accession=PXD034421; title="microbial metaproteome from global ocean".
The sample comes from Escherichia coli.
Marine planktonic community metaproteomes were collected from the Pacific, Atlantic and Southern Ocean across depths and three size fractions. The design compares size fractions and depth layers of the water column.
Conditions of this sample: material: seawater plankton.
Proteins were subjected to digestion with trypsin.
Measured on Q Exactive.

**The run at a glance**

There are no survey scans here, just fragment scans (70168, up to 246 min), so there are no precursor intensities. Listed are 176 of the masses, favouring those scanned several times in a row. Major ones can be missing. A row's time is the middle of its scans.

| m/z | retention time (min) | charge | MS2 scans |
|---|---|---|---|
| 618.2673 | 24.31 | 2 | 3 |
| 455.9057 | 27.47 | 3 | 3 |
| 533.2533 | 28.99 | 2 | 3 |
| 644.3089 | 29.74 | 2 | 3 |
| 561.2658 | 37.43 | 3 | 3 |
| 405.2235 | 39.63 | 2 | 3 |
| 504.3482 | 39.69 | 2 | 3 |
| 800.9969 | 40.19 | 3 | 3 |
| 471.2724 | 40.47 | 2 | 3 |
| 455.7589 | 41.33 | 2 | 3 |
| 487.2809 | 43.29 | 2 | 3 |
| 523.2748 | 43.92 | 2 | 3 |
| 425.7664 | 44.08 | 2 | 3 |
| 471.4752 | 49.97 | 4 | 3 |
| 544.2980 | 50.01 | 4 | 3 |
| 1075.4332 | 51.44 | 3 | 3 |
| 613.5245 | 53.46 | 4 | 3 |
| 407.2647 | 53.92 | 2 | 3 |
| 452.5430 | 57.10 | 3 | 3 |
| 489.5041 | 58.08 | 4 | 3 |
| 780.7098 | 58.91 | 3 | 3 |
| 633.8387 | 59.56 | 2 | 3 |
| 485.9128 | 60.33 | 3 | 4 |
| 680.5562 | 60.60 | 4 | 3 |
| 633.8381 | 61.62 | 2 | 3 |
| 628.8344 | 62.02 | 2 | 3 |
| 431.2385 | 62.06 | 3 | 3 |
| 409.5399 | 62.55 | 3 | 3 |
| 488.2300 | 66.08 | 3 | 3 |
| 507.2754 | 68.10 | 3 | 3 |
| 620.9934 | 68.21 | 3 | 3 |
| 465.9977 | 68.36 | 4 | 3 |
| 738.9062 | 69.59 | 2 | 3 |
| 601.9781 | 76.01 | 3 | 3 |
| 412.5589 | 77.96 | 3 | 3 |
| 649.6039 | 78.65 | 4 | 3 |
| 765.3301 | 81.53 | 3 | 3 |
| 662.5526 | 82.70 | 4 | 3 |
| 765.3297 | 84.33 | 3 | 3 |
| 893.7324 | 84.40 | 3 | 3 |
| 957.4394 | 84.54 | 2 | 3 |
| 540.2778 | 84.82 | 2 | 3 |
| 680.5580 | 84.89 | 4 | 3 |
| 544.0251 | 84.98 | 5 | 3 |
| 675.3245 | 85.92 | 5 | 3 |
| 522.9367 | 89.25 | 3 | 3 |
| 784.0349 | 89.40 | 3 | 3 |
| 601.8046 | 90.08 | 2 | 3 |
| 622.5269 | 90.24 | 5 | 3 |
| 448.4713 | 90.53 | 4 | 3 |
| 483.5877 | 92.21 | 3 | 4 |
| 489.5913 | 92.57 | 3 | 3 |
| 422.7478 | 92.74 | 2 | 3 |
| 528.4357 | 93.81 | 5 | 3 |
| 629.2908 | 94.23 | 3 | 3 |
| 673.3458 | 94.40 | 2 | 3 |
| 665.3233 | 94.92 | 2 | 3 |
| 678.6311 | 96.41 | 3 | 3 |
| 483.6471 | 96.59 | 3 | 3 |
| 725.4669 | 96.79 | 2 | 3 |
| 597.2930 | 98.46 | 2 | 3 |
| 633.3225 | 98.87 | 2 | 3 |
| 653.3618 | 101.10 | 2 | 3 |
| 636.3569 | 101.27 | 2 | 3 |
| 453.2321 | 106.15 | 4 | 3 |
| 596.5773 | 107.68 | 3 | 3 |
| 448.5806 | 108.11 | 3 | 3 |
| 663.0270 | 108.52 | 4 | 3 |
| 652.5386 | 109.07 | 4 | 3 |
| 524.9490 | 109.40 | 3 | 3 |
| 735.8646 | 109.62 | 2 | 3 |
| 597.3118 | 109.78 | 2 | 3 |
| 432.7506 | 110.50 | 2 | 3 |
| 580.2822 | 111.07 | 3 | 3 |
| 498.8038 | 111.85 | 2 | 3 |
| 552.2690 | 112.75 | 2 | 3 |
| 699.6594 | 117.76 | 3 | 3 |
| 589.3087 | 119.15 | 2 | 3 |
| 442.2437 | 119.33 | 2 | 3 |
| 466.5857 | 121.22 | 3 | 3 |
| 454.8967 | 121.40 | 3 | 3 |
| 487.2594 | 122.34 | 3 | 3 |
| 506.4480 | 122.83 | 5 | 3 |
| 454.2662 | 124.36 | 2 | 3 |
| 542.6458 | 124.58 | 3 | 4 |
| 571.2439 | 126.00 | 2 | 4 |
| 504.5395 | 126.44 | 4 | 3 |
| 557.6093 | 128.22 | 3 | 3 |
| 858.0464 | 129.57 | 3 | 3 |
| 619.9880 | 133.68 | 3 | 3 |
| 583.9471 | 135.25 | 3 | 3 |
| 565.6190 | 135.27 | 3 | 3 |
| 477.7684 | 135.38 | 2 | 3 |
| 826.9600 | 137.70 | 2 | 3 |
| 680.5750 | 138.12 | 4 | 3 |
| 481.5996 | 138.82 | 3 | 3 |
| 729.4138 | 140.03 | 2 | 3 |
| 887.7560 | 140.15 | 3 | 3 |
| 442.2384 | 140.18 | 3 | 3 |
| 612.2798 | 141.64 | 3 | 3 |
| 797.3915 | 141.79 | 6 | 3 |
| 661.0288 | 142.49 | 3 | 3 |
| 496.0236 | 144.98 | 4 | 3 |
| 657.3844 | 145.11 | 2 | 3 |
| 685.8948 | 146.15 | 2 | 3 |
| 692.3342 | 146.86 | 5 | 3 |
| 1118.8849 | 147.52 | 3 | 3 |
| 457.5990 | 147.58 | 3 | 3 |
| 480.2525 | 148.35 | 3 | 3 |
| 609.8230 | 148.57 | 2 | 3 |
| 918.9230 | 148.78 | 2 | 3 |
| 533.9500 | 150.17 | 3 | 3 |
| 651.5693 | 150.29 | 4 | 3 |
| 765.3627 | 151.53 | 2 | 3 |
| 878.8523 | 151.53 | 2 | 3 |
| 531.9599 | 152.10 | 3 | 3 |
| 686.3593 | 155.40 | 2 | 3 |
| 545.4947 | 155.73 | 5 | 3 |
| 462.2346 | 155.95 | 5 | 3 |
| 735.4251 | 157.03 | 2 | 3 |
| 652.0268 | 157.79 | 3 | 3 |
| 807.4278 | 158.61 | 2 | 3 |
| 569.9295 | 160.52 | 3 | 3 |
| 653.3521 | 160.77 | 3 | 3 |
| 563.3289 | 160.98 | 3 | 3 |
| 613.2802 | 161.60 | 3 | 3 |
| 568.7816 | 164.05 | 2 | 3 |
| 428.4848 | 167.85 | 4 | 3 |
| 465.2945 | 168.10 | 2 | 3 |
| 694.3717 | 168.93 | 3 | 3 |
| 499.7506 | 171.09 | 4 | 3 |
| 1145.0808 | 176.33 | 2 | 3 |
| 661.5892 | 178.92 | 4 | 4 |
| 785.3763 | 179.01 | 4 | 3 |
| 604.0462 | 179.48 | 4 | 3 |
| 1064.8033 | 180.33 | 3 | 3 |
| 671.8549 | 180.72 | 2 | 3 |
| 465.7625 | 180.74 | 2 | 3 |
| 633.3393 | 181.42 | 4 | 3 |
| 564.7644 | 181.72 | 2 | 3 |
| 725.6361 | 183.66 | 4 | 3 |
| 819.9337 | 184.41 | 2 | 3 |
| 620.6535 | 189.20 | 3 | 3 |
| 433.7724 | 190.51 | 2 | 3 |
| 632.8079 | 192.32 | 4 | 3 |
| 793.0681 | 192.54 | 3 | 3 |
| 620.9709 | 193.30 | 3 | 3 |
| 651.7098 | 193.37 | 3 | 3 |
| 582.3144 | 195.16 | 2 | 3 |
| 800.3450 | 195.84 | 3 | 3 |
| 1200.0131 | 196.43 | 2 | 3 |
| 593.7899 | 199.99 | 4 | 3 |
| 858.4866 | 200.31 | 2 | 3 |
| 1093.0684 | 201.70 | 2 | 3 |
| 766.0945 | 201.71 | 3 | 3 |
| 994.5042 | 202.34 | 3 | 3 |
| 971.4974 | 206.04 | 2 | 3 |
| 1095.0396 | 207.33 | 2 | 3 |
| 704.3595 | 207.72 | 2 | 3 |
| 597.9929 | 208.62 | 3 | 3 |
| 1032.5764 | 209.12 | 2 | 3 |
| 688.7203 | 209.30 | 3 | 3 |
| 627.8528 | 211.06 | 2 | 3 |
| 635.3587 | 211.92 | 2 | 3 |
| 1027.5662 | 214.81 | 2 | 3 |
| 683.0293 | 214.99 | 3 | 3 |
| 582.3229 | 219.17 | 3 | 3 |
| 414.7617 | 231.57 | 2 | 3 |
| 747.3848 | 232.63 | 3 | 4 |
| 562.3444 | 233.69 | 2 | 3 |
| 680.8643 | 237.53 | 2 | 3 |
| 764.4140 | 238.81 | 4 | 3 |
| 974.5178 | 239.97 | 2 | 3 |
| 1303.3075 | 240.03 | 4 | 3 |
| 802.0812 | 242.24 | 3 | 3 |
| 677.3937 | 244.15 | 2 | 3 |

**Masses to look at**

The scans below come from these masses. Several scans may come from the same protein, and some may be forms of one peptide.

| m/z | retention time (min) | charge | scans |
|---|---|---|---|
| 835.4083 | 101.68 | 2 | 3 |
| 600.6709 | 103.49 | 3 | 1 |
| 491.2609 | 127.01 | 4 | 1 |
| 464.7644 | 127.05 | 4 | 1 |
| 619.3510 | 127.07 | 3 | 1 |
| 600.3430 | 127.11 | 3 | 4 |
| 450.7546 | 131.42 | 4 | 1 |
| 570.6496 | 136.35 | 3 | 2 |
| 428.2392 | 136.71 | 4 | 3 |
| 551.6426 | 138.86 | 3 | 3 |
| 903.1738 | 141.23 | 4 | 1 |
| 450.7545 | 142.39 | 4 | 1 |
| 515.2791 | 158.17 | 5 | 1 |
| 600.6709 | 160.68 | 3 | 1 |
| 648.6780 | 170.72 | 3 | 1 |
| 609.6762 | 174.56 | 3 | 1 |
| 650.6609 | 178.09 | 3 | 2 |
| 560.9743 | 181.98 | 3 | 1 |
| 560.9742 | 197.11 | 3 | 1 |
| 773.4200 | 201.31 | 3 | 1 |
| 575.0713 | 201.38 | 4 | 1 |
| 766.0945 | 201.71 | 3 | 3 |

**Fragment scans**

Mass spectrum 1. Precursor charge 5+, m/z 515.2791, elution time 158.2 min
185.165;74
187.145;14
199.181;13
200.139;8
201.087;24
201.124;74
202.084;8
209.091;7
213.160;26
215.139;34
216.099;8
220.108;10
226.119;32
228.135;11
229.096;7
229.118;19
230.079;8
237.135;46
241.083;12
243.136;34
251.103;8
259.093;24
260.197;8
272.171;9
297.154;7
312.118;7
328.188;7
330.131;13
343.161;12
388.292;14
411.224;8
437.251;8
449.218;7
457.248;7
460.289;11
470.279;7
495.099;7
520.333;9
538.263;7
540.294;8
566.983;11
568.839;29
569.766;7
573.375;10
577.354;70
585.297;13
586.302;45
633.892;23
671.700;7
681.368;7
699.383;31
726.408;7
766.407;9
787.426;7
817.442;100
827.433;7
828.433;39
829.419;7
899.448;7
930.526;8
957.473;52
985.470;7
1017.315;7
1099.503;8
Matched peaks: none
Leading candidate: no reliable match

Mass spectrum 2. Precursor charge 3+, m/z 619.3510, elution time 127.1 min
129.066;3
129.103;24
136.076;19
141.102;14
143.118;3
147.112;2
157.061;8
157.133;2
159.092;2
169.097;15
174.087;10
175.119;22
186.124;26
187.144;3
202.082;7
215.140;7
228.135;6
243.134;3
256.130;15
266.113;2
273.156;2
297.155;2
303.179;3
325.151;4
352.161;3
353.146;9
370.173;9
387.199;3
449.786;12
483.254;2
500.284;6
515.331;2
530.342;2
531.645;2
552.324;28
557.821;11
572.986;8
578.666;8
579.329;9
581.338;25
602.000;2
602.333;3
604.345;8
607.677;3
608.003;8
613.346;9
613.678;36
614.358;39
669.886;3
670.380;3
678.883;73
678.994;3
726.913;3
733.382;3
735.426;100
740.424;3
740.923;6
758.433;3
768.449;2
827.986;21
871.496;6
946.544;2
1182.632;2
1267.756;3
Matched peaks: 175.119 y1; 303.179 y2; 515.331 y4; 449.786 y7^2; 557.821 y9^2; 614.358 y10^2; 678.883 y11^2; 735.426 y12^2; 827.986 y13^2; 552.324 y13^3; 871.496 y14^2; 581.338 y14^3; 202.082 b2; 387.199 b3; 500.284 b4; 768.449 y6-NH3; 669.886 y11-H2O^2; 670.380 y11-NH3^2; 726.913 y12-NH3^2; 370.173 b3-NH3; 483.254 b4-NH3; 174.087 a2; 613.346 prec-H2O^3; 613.678 prec-NH3^3; 215.140 internal-IE-CO; 228.135 internal-LN; 243.134 internal-IE; 273.156 internal-SK[+57.0215]
Leading candidate: NSK[+57.0215]IEISELNRVIQR [90%]

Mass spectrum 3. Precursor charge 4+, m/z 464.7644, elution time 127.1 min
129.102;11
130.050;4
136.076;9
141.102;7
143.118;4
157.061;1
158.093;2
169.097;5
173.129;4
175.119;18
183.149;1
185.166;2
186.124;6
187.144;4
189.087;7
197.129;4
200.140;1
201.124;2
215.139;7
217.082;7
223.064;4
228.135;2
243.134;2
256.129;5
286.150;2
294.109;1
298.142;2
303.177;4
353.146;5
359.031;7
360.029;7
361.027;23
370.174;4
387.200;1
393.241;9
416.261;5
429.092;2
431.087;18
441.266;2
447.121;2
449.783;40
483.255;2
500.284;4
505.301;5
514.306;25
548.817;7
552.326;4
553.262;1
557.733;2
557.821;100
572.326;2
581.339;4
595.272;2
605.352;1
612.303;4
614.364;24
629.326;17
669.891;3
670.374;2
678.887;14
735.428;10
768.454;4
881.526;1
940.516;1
Matched peaks: none
Leading candidate: not identified

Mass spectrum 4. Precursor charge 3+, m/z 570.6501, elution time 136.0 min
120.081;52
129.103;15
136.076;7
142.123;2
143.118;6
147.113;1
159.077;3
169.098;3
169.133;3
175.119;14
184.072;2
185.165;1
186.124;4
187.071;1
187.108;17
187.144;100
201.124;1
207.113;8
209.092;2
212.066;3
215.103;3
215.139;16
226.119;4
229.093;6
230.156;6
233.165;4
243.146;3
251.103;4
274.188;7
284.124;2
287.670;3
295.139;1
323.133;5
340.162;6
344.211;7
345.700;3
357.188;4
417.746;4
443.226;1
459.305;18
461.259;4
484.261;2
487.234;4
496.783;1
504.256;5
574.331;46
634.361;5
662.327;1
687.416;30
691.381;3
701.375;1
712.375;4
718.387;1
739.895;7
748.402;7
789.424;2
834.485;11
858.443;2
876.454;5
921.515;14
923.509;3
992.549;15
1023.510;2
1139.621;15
Matched peaks: 175.119 y1; 274.188 y2; 459.305 y3; 230.156 y3^2; 574.331 y4; 287.670 y4^2; 687.416 y5; 344.211 y5^2; 834.485 y6; 417.746 y6^2; 921.515 y7; 461.259 y7^2; 992.549 y8; 496.783 y8^2; 1139.621 y9; 634.361 y10^2; 691.381 y11^2; 748.402 y12^2; 215.139 b2; 443.226 b4; 718.387 b6; 789.424 b7; 876.454 b8; 739.895 y12-NH3^2; 858.443 b8-H2O; 187.144 a2; 159.077 internal-AS; 229.093 internal-NN; 243.146 internal-NK; 357.188 internal-NNK; 504.256 internal-NNKF; 120.081 imm(F)
Leading candidate: TLNNKFASFIDK[+57.0215]VR [90%]

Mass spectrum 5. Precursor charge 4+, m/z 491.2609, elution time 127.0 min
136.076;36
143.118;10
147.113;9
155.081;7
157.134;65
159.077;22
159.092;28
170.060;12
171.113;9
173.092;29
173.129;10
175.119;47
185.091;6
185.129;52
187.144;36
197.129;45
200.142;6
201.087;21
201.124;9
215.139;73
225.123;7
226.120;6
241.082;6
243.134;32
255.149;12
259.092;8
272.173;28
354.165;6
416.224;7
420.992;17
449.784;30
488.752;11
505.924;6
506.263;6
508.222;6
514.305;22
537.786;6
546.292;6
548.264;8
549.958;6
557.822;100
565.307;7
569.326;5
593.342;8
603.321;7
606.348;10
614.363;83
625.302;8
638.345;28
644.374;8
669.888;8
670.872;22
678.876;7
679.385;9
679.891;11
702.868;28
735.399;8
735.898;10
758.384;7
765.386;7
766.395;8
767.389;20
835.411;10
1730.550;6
Matched peaks: 175.119 y1; 508.222 y4; 835.411 y7; 638.345 y11^2; 702.868 y12^2; 767.389 y13^2; 185.129 b2; 606.348 y11-CH4SO^2; 670.872 y12-CH4SO^2; 758.384 y13-H2O^2; 157.134 a2
Leading candidate: LAELEEALQKAKQDM[+15.9949]AR as its M+2 isotope [99%]

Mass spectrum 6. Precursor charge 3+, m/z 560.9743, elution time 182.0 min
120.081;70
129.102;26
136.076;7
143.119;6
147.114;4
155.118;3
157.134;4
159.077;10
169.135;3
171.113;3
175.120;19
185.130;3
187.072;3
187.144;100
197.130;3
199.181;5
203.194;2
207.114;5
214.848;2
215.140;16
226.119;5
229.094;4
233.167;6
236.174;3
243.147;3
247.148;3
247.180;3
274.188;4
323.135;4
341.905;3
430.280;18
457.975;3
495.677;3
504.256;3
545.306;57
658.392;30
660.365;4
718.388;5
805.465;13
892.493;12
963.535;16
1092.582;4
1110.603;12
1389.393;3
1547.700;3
Against scan 4, the neutral mass is about 29.03 Da lighter. Shared peaks include scan 4's b2, b6, y1 and y2. Moved by the same mass: scan 4's y3 to 430.280, y4 to 545.306, y5 to 658.392, y6 to 805.465, y7 to 892.493.
Matched peaks: 175.120 y1; 274.188 y2; 430.280 y3; 545.306 y4; 658.392 y5; 805.465 y6; 892.493 y7; 963.535 y8; 1110.603 y9; 215.140 b2; 718.388 b6; 1092.582 y9-H2O; 197.130 b2-H2O; 187.144 a2; 159.077 internal-AS; 229.094 internal-NN; 243.147 internal-NK; 504.256 internal-NNKF; 120.081 imm(F)
Leading candidate: TLNNKFASFIDK[+27.9949]VR [90%]

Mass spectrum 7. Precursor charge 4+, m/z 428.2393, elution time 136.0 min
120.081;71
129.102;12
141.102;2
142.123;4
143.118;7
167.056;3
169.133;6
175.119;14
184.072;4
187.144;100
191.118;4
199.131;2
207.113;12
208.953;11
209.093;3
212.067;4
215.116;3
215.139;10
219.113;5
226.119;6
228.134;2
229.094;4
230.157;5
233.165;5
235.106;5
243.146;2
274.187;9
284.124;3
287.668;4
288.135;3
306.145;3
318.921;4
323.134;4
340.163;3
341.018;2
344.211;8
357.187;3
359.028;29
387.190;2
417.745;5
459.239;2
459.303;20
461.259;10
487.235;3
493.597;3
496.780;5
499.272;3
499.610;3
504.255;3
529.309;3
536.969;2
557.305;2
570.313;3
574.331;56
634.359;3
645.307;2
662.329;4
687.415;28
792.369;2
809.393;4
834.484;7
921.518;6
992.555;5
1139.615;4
Same neutral mass as scan 4, at another charge and at about the same time. Recurring here: scan 4's y6, y6^2, y7, y7^2, y8, y8^2, y9 and y10^2.
Matched peaks: 175.119 y1; 274.187 y2; 459.303 y3; 230.157 y3^2; 574.331 y4; 287.668 y4^2; 687.415 y5; 344.211 y5^2; 834.484 y6; 417.745 y6^2; 921.518 y7; 461.259 y7^2; 992.555 y8; 496.780 y8^2; 1139.615 y9; 570.313 y9^2; 634.359 y10^2; 499.272 y12^3; 536.969 y13^3; 215.139 b2; 557.305 y4-NH3; 187.144 a2; 191.118 internal-FA-CO; 207.113 internal-SF-CO; 219.113 internal-FA; 228.134 internal-LN; 229.094 internal-NN; 235.106 internal-SF; 243.146 internal-NK; 288.135 internal-FAS-H2O; 306.145 internal-FAS; 357.187 internal-NNK; 504.255 internal-NNKF; 120.081 imm(F); 499.610 y12^3 M+1
Leading candidate: TLNNKFASFIDK[+57.0215]VR [90%]

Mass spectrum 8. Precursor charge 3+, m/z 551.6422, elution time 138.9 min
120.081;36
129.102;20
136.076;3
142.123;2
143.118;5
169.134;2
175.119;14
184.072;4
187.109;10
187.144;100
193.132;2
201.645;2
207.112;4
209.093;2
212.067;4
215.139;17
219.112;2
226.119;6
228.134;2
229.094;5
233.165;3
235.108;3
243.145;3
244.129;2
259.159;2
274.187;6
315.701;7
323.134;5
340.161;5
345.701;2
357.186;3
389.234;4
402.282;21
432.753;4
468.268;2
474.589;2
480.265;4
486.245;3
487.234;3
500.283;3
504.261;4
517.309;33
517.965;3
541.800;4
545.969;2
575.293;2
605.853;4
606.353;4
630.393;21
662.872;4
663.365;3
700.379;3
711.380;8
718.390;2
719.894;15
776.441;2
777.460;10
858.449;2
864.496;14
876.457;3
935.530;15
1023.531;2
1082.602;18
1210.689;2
Relative to scan 7, the neutral mass is about 57.02 Da lighter. The peaks in common include scan 7's b2, y1 and y2. Moved by the same mass, divided by the ion's charge: scan 7's y3 to 402.282, y3^2 to 201.645, y4 to 517.309, y4^2 to 259.159, y5 to 630.393.
Matched peaks: 175.119 y1; 274.187 y2; 402.282 y3; 201.645 y3^2; 517.309 y4; 259.159 y4^2; 630.393 y5; 315.701 y5^2; 777.460 y6; 389.234 y6^2; 864.496 y7; 432.753 y7^2; 935.530 y8; 468.268 y8^2; 1082.602 y9; 541.800 y9^2; 1210.689 y10; 605.853 y10^2; 662.872 y11^2; 719.894 y12^2; 480.265 y12^3; 776.441 y13^2; 215.139 b2; 718.390 b6; 876.457 b8; 1023.531 b9; 193.132 y3-NH3^2; 500.283 y4-NH3; 711.380 y12-NH3^2; 700.379 b6-H2O; 858.449 b8-H2O; 187.144 a2; 545.969 prec-NH3^3; 207.112 internal-SF-CO; 219.112 internal-FA; 228.134 internal-LN; 229.094 internal-NN; 235.108 internal-SF; 243.145 internal-NK; 244.129 internal-DK; 357.186 internal-NNK; 120.081 imm(F); 606.353 y10^2 M+1
Leading candidate: TLNNKFASFIDKVR [99%]

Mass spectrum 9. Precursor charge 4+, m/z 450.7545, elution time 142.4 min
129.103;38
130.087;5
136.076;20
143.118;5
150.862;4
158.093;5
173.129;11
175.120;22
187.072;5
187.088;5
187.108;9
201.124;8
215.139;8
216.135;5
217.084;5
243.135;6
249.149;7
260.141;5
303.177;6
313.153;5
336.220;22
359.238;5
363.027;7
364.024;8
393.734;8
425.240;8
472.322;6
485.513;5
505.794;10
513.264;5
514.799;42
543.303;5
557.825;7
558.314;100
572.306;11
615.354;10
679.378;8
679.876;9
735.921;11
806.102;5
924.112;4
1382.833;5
Matched peaks: 175.120 y1; 303.177 y2; 336.220 y5^2; 393.734 y6^2; 514.799 y8^2; 558.314 y9^2; 679.378 y11^2; 735.921 y12^2; 572.306 b5; 158.093 y1-NH3; 505.794 y8-H2O^2; 313.153 b3-NH3; 173.129 internal-IS-CO; 201.124 internal-IS; 215.139 internal-IE-CO; 216.135 internal-SK; 217.084 internal-SE; 243.135 internal-IE; 679.876 y11^2 M+1
Leading candidate: NSKIEISELN[+0.9840]RVIQR [98%]

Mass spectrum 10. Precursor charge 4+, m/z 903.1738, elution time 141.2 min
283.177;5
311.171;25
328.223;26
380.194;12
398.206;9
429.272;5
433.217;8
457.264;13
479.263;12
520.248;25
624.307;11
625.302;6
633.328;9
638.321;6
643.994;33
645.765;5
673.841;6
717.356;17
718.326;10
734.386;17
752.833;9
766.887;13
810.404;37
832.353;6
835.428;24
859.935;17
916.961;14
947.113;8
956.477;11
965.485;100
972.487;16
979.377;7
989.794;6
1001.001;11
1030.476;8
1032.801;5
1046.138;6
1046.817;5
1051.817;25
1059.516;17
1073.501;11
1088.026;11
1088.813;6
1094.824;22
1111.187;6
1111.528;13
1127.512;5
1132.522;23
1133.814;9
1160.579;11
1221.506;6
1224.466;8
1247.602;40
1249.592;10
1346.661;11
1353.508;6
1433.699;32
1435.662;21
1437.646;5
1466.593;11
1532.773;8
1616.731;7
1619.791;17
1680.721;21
Matched peaks: 433.217 y5; 520.248 y6; 633.328 y7; 734.386 y8; 835.428 y9; 972.487 y10; 1059.516 y11; 1160.579 y12; 1247.602 y13; 624.307 y13^2; 1346.661 y14; 673.841 y14^2; 1433.699 y15; 717.356 y15^2; 1532.773 y16; 766.887 y16^2; 1619.791 y17; 810.404 y17^2; 859.935 y18^2; 916.961 y19^2; 965.485 y20^2; 643.994 y20^3; 1001.001 y21^2; 1088.026 y22^2; 989.794 y29^3; 1032.801 y30^3; 1051.817 y31^3; 1094.824 y32^3; 328.223 b3; 457.264 b4; 1249.592 b11; 625.302 b11^2; 1435.662 b13; 718.326 b13^2; 1680.721 b15; 1132.522 b21^2; 956.477 y20-H2O^2; 1616.731 b15-CH4SO; 832.353 b15-NH3^2; 1030.476 b19-H2O^2; 429.272 a4; 311.171 internal-PNV; 398.206 internal-PNVS
Leading candidate: TLLEGEESRM[+15.9949]SGEC[+71.0371]APNVSVSVSTSHTTISGGGSR [90%]

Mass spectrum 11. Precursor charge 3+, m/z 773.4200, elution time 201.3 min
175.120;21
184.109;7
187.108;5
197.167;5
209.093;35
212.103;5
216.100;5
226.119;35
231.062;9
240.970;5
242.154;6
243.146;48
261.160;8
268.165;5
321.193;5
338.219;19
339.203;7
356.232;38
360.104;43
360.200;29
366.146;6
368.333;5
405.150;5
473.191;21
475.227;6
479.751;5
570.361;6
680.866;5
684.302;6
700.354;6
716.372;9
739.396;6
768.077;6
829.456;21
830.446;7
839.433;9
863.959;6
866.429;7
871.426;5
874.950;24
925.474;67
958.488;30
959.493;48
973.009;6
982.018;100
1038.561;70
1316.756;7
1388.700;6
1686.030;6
Matched peaks: 175.120 y1; 360.200 y3; 475.227 y4; 716.372 y6; 829.456 y7; 839.433 y15^2; 874.950 y16^2; 925.474 y17^2; 982.018 y18^2; 1038.561 y19^2; 243.146 b2; 356.232 b3; 570.361 b5; 866.429 y16-NH3^2; 973.009 y18-H2O^2; 226.119 b2-NH3; 338.219 b3-H2O; 339.203 b3-NH3
Leading candidate: NKILTATVDNANVLLQIDNAR with a sodium ion in place of a proton (+21.982 Da) (unlocalised) [90%]

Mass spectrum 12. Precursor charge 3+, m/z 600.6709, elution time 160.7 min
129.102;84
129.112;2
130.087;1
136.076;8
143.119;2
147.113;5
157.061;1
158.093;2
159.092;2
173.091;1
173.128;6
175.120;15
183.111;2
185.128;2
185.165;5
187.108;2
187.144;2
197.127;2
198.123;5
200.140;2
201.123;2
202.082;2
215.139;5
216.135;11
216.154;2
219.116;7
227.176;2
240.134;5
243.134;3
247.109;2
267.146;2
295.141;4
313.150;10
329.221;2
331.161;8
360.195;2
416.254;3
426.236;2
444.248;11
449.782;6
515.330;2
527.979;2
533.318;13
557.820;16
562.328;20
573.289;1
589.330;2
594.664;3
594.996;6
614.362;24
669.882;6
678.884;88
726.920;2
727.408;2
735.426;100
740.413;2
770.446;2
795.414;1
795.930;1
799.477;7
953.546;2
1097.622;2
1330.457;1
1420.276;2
Compared with scan 2, this peptide measures about 56.04 Da lighter. The peaks in common include scan 2's y1, y4, y7^2, y9^2, y10^2, y11^2 and y12^2. Shifted by that mass: scan 2's b3 to 331.161, b4 to 444.248.
Matched peaks: 175.120 y1; 515.330 y4; 449.782 y7^2; 557.820 y9^2; 614.362 y10^2; 678.884 y11^2; 735.426 y12^2; 799.477 y13^2; 533.318 y13^3; 562.328 y14^3; 331.161 b3; 444.248 b4; 573.289 b5; 158.093 y1-NH3; 669.882 y11-H2O^2; 313.150 b3-H2O; 426.236 b4-H2O; 740.413 b13-H2O^2; 594.664 prec-H2O^3; 594.996 prec-NH3^3; 173.128 internal-IS-CO; 183.111 internal-IS-H2O; 198.123 internal-SK-H2O; 201.123 internal-IS; 215.139 internal-IE-CO; 216.135 internal-SK; 243.134 internal-IE; 329.221 internal-SKI; 129.112 imm(R)
Leading candidate: N[+0.9840]SKIEISELNRVIQR [98%]

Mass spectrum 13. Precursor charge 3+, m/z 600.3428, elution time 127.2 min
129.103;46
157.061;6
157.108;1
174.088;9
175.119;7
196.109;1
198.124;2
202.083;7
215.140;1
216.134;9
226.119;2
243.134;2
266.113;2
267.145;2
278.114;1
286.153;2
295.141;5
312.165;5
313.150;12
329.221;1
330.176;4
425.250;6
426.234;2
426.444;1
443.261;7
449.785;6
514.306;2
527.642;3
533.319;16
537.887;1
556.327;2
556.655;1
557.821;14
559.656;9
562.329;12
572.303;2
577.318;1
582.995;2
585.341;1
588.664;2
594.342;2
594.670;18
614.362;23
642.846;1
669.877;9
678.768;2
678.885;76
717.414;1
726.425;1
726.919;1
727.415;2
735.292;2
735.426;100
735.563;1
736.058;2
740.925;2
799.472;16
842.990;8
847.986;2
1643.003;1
Relative to scan 2, this peptide measures about 57.02 Da lighter. The peaks in common include that scan's b2, y1, y7^2, y9^2, y10^2, y11^2 and y12^2. Moved by the same mass, divided by the ion's charge: that scan's b3 to 330.176, b4 to 443.261, y13^2 to 799.472, y13^3 to 533.319, y14^2 to 842.990.
Matched peaks: 175.119 y1; 449.785 y7^2; 514.306 y8^2; 557.821 y9^2; 614.362 y10^2; 678.885 y11^2; 735.426 y12^2; 799.472 y13^2; 533.319 y13^3; 842.990 y14^2; 562.329 y14^3; 202.083 b2; 330.176 b3; 443.261 b4; 572.303 b5; 642.846 b11^2; 157.108 y1-H2O; 286.153 y2-NH3; 669.877 y11-H2O^2; 726.425 y12-H2O^2; 726.919 y12-NH3^2; 312.165 b3-H2O; 313.150 b3-NH3; 425.250 b4-H2O; 426.234 b4-NH3; 174.088 a2; 594.342 prec-H2O^3; 594.670 prec-NH3^3; 198.124 internal-SK-H2O; 215.140 internal-IE-CO; 216.134 internal-SK; 243.134 internal-IE; 329.221 internal-SKI; 727.415 y12-NH3^2 M+1
Leading candidate: NSKIEISELNRVIQR [99%]

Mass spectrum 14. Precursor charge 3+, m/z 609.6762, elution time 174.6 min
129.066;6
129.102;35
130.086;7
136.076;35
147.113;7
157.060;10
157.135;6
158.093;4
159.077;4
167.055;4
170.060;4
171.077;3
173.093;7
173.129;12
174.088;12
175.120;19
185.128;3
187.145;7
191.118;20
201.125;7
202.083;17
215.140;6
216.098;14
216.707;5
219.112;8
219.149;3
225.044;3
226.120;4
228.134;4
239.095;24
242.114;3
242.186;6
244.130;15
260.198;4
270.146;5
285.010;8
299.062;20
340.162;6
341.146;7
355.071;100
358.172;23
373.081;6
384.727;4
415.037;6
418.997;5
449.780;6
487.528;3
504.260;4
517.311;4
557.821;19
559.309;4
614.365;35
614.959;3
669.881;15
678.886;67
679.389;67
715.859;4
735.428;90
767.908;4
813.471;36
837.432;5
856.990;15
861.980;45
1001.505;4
Relative to scan 13, the neutral mass is about 28.00 Da heavier. The peaks in common include that scan's b2, y1, y7^2, y9^2, y10^2, y11^2 and y12^2. Shifted by that mass, divided by the ion's charge: that scan's b3 to 358.172, y13^2 to 813.471, y14^2 to 856.990.
Matched peaks: 175.120 y1; 449.780 y7^2; 557.821 y9^2; 614.365 y10^2; 678.886 y11^2; 735.428 y12^2; 813.471 y13^2; 856.990 y14^2; 202.083 b2; 358.172 b3; 158.093 y1-NH3; 384.727 y6-NH3^2; 669.881 y11-H2O^2; 340.162 b3-H2O; 341.146 b3-NH3; 171.077 b3-NH3^2; 174.088 a2; 679.389 y11^2 M+1
Leading candidate: NSK[+27.9949]IEISELNRVIQR [90%]

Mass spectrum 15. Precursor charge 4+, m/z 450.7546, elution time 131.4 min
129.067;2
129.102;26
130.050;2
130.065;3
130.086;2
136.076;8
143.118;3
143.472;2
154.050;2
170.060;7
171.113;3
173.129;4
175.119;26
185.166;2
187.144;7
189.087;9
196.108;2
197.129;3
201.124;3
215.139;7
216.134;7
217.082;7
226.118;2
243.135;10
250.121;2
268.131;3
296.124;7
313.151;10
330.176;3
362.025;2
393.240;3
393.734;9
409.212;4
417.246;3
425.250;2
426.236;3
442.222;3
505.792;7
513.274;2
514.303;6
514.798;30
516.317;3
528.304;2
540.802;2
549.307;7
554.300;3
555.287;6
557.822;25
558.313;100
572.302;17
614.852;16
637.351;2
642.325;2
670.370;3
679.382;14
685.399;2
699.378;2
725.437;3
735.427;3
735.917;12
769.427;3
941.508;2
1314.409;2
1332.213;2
The same precursor as scan 9, but 11 min earlier. A modification may sit on another residue here, which would move the fragments between the two sites. Shared peaks include that scan's b5, y1, y6^2, y8^2, y9^2, y11^2 and y12^2.
Matched peaks: 175.119 y1; 417.246 y3; 516.317 y4; 393.734 y6^2; 514.798 y8^2; 558.313 y9^2; 614.852 y10^2; 679.382 y11^2; 735.917 y12^2; 330.176 b3; 572.302 b5; 685.399 b6; 769.427 y6-NH3; 505.792 y8-H2O^2; 549.307 y9-H2O^2; 670.370 y11-H2O^2; 313.151 b3-NH3; 425.250 b4-H2O; 426.236 b4-NH3; 554.300 b5-H2O; 555.287 b5-NH3; 442.222 b8-H2O^2; 173.129 internal-IS-CO; 189.087 internal-SE-CO; 201.124 internal-IS; 215.139 internal-IE-CO; 216.134 internal-SK; 217.082 internal-SE; 243.135 internal-IE
Leading candidate: NSKIEISELNRVIQ[+0.9840]R [98%]

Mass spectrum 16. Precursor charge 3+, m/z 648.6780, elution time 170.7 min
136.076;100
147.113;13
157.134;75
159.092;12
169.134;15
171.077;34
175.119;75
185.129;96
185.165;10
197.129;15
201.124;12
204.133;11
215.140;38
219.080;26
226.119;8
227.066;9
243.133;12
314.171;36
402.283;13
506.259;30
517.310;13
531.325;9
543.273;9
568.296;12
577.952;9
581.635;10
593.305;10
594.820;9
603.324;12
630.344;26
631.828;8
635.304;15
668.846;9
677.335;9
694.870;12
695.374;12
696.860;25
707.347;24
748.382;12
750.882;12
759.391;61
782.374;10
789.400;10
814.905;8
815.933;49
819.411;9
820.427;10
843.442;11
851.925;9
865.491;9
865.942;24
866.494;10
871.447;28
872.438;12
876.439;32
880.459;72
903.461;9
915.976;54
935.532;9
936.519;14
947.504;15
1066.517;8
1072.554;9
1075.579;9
Matched peaks: 175.119 y1; 748.382 y6; 819.411 y7; 947.504 y8; 1075.579 y9; 594.820 y10^2; 630.344 y11^2; 694.870 y12^2; 759.391 y13^2; 815.933 y14^2; 880.459 y15^2; 915.976 y16^2; 185.129 b2; 314.171 b3; 750.882 y13-NH3^2; 871.447 y15-H2O^2; 876.439 b16-H2O^2; 157.134 a2; 215.140 internal-EL-CO; 243.133 internal-EL; 695.374 y12^2 M+1
Leading candidate: LAELEEALQKAKQDMAR [99%]

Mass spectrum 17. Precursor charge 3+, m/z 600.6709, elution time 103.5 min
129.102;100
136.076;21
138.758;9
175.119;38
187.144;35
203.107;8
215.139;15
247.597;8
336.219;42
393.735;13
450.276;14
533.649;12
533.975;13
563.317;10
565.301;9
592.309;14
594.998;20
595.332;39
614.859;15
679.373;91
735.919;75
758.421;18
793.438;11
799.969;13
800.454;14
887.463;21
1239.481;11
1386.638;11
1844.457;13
Same neutral mass as scan 15, in a different charge state, but 28 min earlier. A modification may sit on another residue here, which would move the fragments between the two sites. Shared peaks include scan 15's y1, y6^2, y10^2, y11^2 and y12^2.
Matched peaks: 175.119 y1; 336.219 y5^2; 393.735 y6^2; 450.276 y7^2; 614.859 y10^2; 679.373 y11^2; 735.919 y12^2; 799.969 y13^2; 533.649 y13^3; 565.301 b10^2; 594.998 prec-NH3^3; 595.332 prec-NH3^3 M+1
Leading candidate: NSKIEISELN[+0.9840]RVIQR [80%]; alternatively NSKIEISELNRVIQ[+0.9840]R [20%]

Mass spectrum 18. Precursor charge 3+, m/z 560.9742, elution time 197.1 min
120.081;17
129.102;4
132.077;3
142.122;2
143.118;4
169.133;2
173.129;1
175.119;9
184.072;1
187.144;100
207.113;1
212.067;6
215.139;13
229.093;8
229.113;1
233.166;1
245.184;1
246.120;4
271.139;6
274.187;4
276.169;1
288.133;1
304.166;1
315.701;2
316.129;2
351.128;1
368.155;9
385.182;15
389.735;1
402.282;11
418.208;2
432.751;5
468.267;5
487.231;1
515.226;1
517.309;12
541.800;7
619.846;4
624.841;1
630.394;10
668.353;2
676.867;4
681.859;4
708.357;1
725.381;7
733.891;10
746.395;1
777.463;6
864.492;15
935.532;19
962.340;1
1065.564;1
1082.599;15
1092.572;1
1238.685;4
The same precursor as scan 6, but 15 min later. A modification may sit on another residue here, which would move the fragments between the two sites. Shared peaks include that scan's b2, y1 and y2.
Matched peaks: 175.119 y1; 274.187 y2; 402.282 y3; 517.309 y4; 630.394 y5; 315.701 y5^2; 777.463 y6; 864.492 y7; 432.751 y7^2; 935.532 y8; 468.267 y8^2; 1082.599 y9; 541.800 y9^2; 1238.685 y10; 619.846 y10^2; 676.867 y11^2; 733.891 y12^2; 215.139 b2; 1065.564 y9-NH3; 668.353 y11-NH3^2; 725.381 y12-NH3^2; 187.144 a2; 229.093 internal-NN; 271.139 internal-NK[+27.9949]; 276.169 internal-K[+27.9949]F-CO; 304.166 internal-K[+27.9949]F; 385.182 internal-NNK[+27.9949]; 418.208 internal-NK[+27.9949]F; 120.081 imm(F)
Leading candidate: TLNNK[+27.9949]FASFIDKVR [90%]

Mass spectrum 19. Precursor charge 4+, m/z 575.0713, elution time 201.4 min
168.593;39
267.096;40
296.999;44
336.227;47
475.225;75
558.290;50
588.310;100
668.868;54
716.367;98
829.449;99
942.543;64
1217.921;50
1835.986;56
Matched peaks: 475.225 y4; 588.310 y5; 716.367 y6; 829.449 y7; 942.543 y8; 668.868 b13-H2O^2
Leading candidate: NKILTATVDNANVLLQIDNAR as its M+1 isotope [90%]

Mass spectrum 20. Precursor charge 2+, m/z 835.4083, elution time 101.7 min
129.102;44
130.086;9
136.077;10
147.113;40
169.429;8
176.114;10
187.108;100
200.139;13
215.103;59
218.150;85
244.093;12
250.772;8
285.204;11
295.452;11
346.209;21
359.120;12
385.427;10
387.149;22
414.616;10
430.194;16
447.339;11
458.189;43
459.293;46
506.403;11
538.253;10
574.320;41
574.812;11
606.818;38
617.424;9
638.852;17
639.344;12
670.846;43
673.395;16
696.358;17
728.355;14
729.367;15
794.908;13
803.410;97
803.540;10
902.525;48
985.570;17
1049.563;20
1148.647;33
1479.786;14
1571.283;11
Matched peaks: 147.113 y1; 218.150 y2; 346.209 y3; 459.293 y4; 574.320 y5; 673.395 y6; 902.525 y8; 1049.563 y9; 606.818 y10^2; 670.846 y12^2; 728.355 y13^2; 215.103 b2; 387.149 b4; 458.189 b5; 129.102 y1-H2O; 130.086 y1-NH3; 200.139 y2-H2O; 985.570 y9-CH4SO; 638.852 y12-CH4SO^2; 696.358 y13-CH4SO^2; 187.108 a2; 430.194 a5; 803.410 prec-CH4SO^2; 244.093 internal-DGA; 136.077 imm(Y)
Leading candidate: DVDGAYM[+15.9949]TKVDLQAK [99%]

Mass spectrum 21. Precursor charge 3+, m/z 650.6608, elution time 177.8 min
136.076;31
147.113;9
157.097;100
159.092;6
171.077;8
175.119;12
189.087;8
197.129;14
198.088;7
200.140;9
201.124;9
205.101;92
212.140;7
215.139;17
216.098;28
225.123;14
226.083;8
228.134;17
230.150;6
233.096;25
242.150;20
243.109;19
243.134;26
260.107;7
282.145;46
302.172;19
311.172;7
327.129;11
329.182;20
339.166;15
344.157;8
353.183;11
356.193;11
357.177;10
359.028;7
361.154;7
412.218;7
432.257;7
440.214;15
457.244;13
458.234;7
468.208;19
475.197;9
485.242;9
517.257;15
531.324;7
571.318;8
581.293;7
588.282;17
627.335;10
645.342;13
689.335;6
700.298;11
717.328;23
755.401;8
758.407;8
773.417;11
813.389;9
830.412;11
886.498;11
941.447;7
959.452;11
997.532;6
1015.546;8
Matched peaks: 147.113 y1; 233.096 b2; 361.154 b3; 475.197 b4; 588.282 b5; 717.328 b6; 830.412 b7; 959.452 b8; 645.342 y5-H2O; 700.298 b6-NH3; 813.389 b7-NH3; 941.447 b8-H2O; 205.101 a2; 689.335 a6; 311.172 internal-LQS-H2O; 329.182 internal-LQS; 339.166 internal-NLE-H2O; 344.157 internal-QSQ; 356.193 internal-QNL; 357.177 internal-NLE; 457.244 internal-LQSQ
Leading candidate: TMQNLEIELQSQLSM[+57.0215]K [70%]

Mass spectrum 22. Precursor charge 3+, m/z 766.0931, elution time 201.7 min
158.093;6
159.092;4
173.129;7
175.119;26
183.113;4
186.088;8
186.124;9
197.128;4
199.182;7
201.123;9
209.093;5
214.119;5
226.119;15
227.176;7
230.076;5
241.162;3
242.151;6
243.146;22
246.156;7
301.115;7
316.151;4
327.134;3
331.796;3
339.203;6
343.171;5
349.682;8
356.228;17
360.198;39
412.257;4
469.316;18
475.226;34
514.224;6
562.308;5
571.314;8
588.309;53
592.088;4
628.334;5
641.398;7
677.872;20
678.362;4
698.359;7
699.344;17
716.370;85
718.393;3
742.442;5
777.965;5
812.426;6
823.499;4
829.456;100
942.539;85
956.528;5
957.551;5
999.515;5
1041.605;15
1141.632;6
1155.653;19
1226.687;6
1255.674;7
Against scan 11, the neutral mass is about 21.98 Da lighter. Shared peaks include scan 11's b2, b3, y1, y3, y4, y6 and y7.
Matched peaks: 175.119 y1; 246.156 y2; 360.198 y3; 475.226 y4; 588.309 y5; 716.370 y6; 829.456 y7; 942.539 y8; 1041.605 y9; 1155.653 y10; 1226.687 y11; 243.146 b2; 356.228 b3; 469.316 b4; 641.398 b6; 742.442 b7; 956.528 b9; 1141.632 b11; 571.314 b11^2; 1255.674 b12; 628.334 b12^2; 677.872 b13^2; 158.093 y1-NH3; 343.171 y3-NH3; 698.359 y6-H2O; 699.344 y6-NH3; 349.682 y6-H2O^2; 812.426 y7-NH3; 226.119 b2-NH3; 339.203 b3-NH3; 823.499 b8-H2O; 412.257 b8-H2O^2; 562.308 b11-H2O^2; 173.129 internal-TV-CO; 183.113 internal-TV-H2O; 186.088 internal-NA; 186.124 internal-NV-CO; 199.182 internal-IL-CO; 201.123 internal-TV; 214.119 internal-NV; 227.176 internal-IL; 230.076 internal-DN; 242.151 internal-LQ; 301.115 internal-DNA; 316.151 internal-TVD
Leading candidate: NKILTATVDNANVLLQIDNAR [99%]

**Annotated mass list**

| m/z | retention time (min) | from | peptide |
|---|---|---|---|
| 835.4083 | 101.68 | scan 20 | DVDGAYM[+15.9949]TKVDLQAK |
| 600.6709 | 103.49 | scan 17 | NSKIEISELN[+0.9840]RVIQR (site uncertain) |
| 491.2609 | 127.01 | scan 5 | LAELEEALQKAKQDM[+15.9949]AR as its M+2 isotope |
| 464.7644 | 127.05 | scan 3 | unknown |
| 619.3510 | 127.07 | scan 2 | NSK[+57.0215]IEISELNRVIQR |
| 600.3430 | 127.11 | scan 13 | NSKIEISELNRVIQR |
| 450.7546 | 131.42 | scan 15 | NSKIEISELNRVIQ[+0.9840]R |
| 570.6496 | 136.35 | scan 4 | TLNNKFASFIDK[+57.0215]VR |
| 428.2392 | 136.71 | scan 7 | TLNNKFASFIDK[+57.0215]VR |
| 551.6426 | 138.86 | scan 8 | TLNNKFASFIDKVR |
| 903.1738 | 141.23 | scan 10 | TLLEGEESRM[+15.9949]SGEC[+71.0371]APNVSVSVSTSHTTISGGGSR |
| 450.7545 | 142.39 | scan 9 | NSKIEISELN[+0.9840]RVIQR |
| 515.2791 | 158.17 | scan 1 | unknown |
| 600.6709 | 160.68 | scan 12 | N[+0.9840]SKIEISELNRVIQR |
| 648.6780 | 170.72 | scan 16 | LAELEEALQKAKQDMAR |
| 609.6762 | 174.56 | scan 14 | NSK[+27.9949]IEISELNRVIQR |
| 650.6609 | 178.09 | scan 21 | TMQNLEIELQSQLSM[+57.0215]K (uncertain) |
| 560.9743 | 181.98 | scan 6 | TLNNKFASFIDK[+27.9949]VR |
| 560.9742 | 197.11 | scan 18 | TLNNK[+27.9949]FASFIDKVR |
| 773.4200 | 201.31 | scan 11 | NKILTATVDNANVLLQIDNAR with a sodium ion in place of a proton (+21.982 Da) (unlocalised) |
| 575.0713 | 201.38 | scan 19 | NKILTATVDNANVLLQIDNAR as its M+1 isotope |
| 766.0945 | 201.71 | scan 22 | NKILTATVDNANVLLQIDNAR |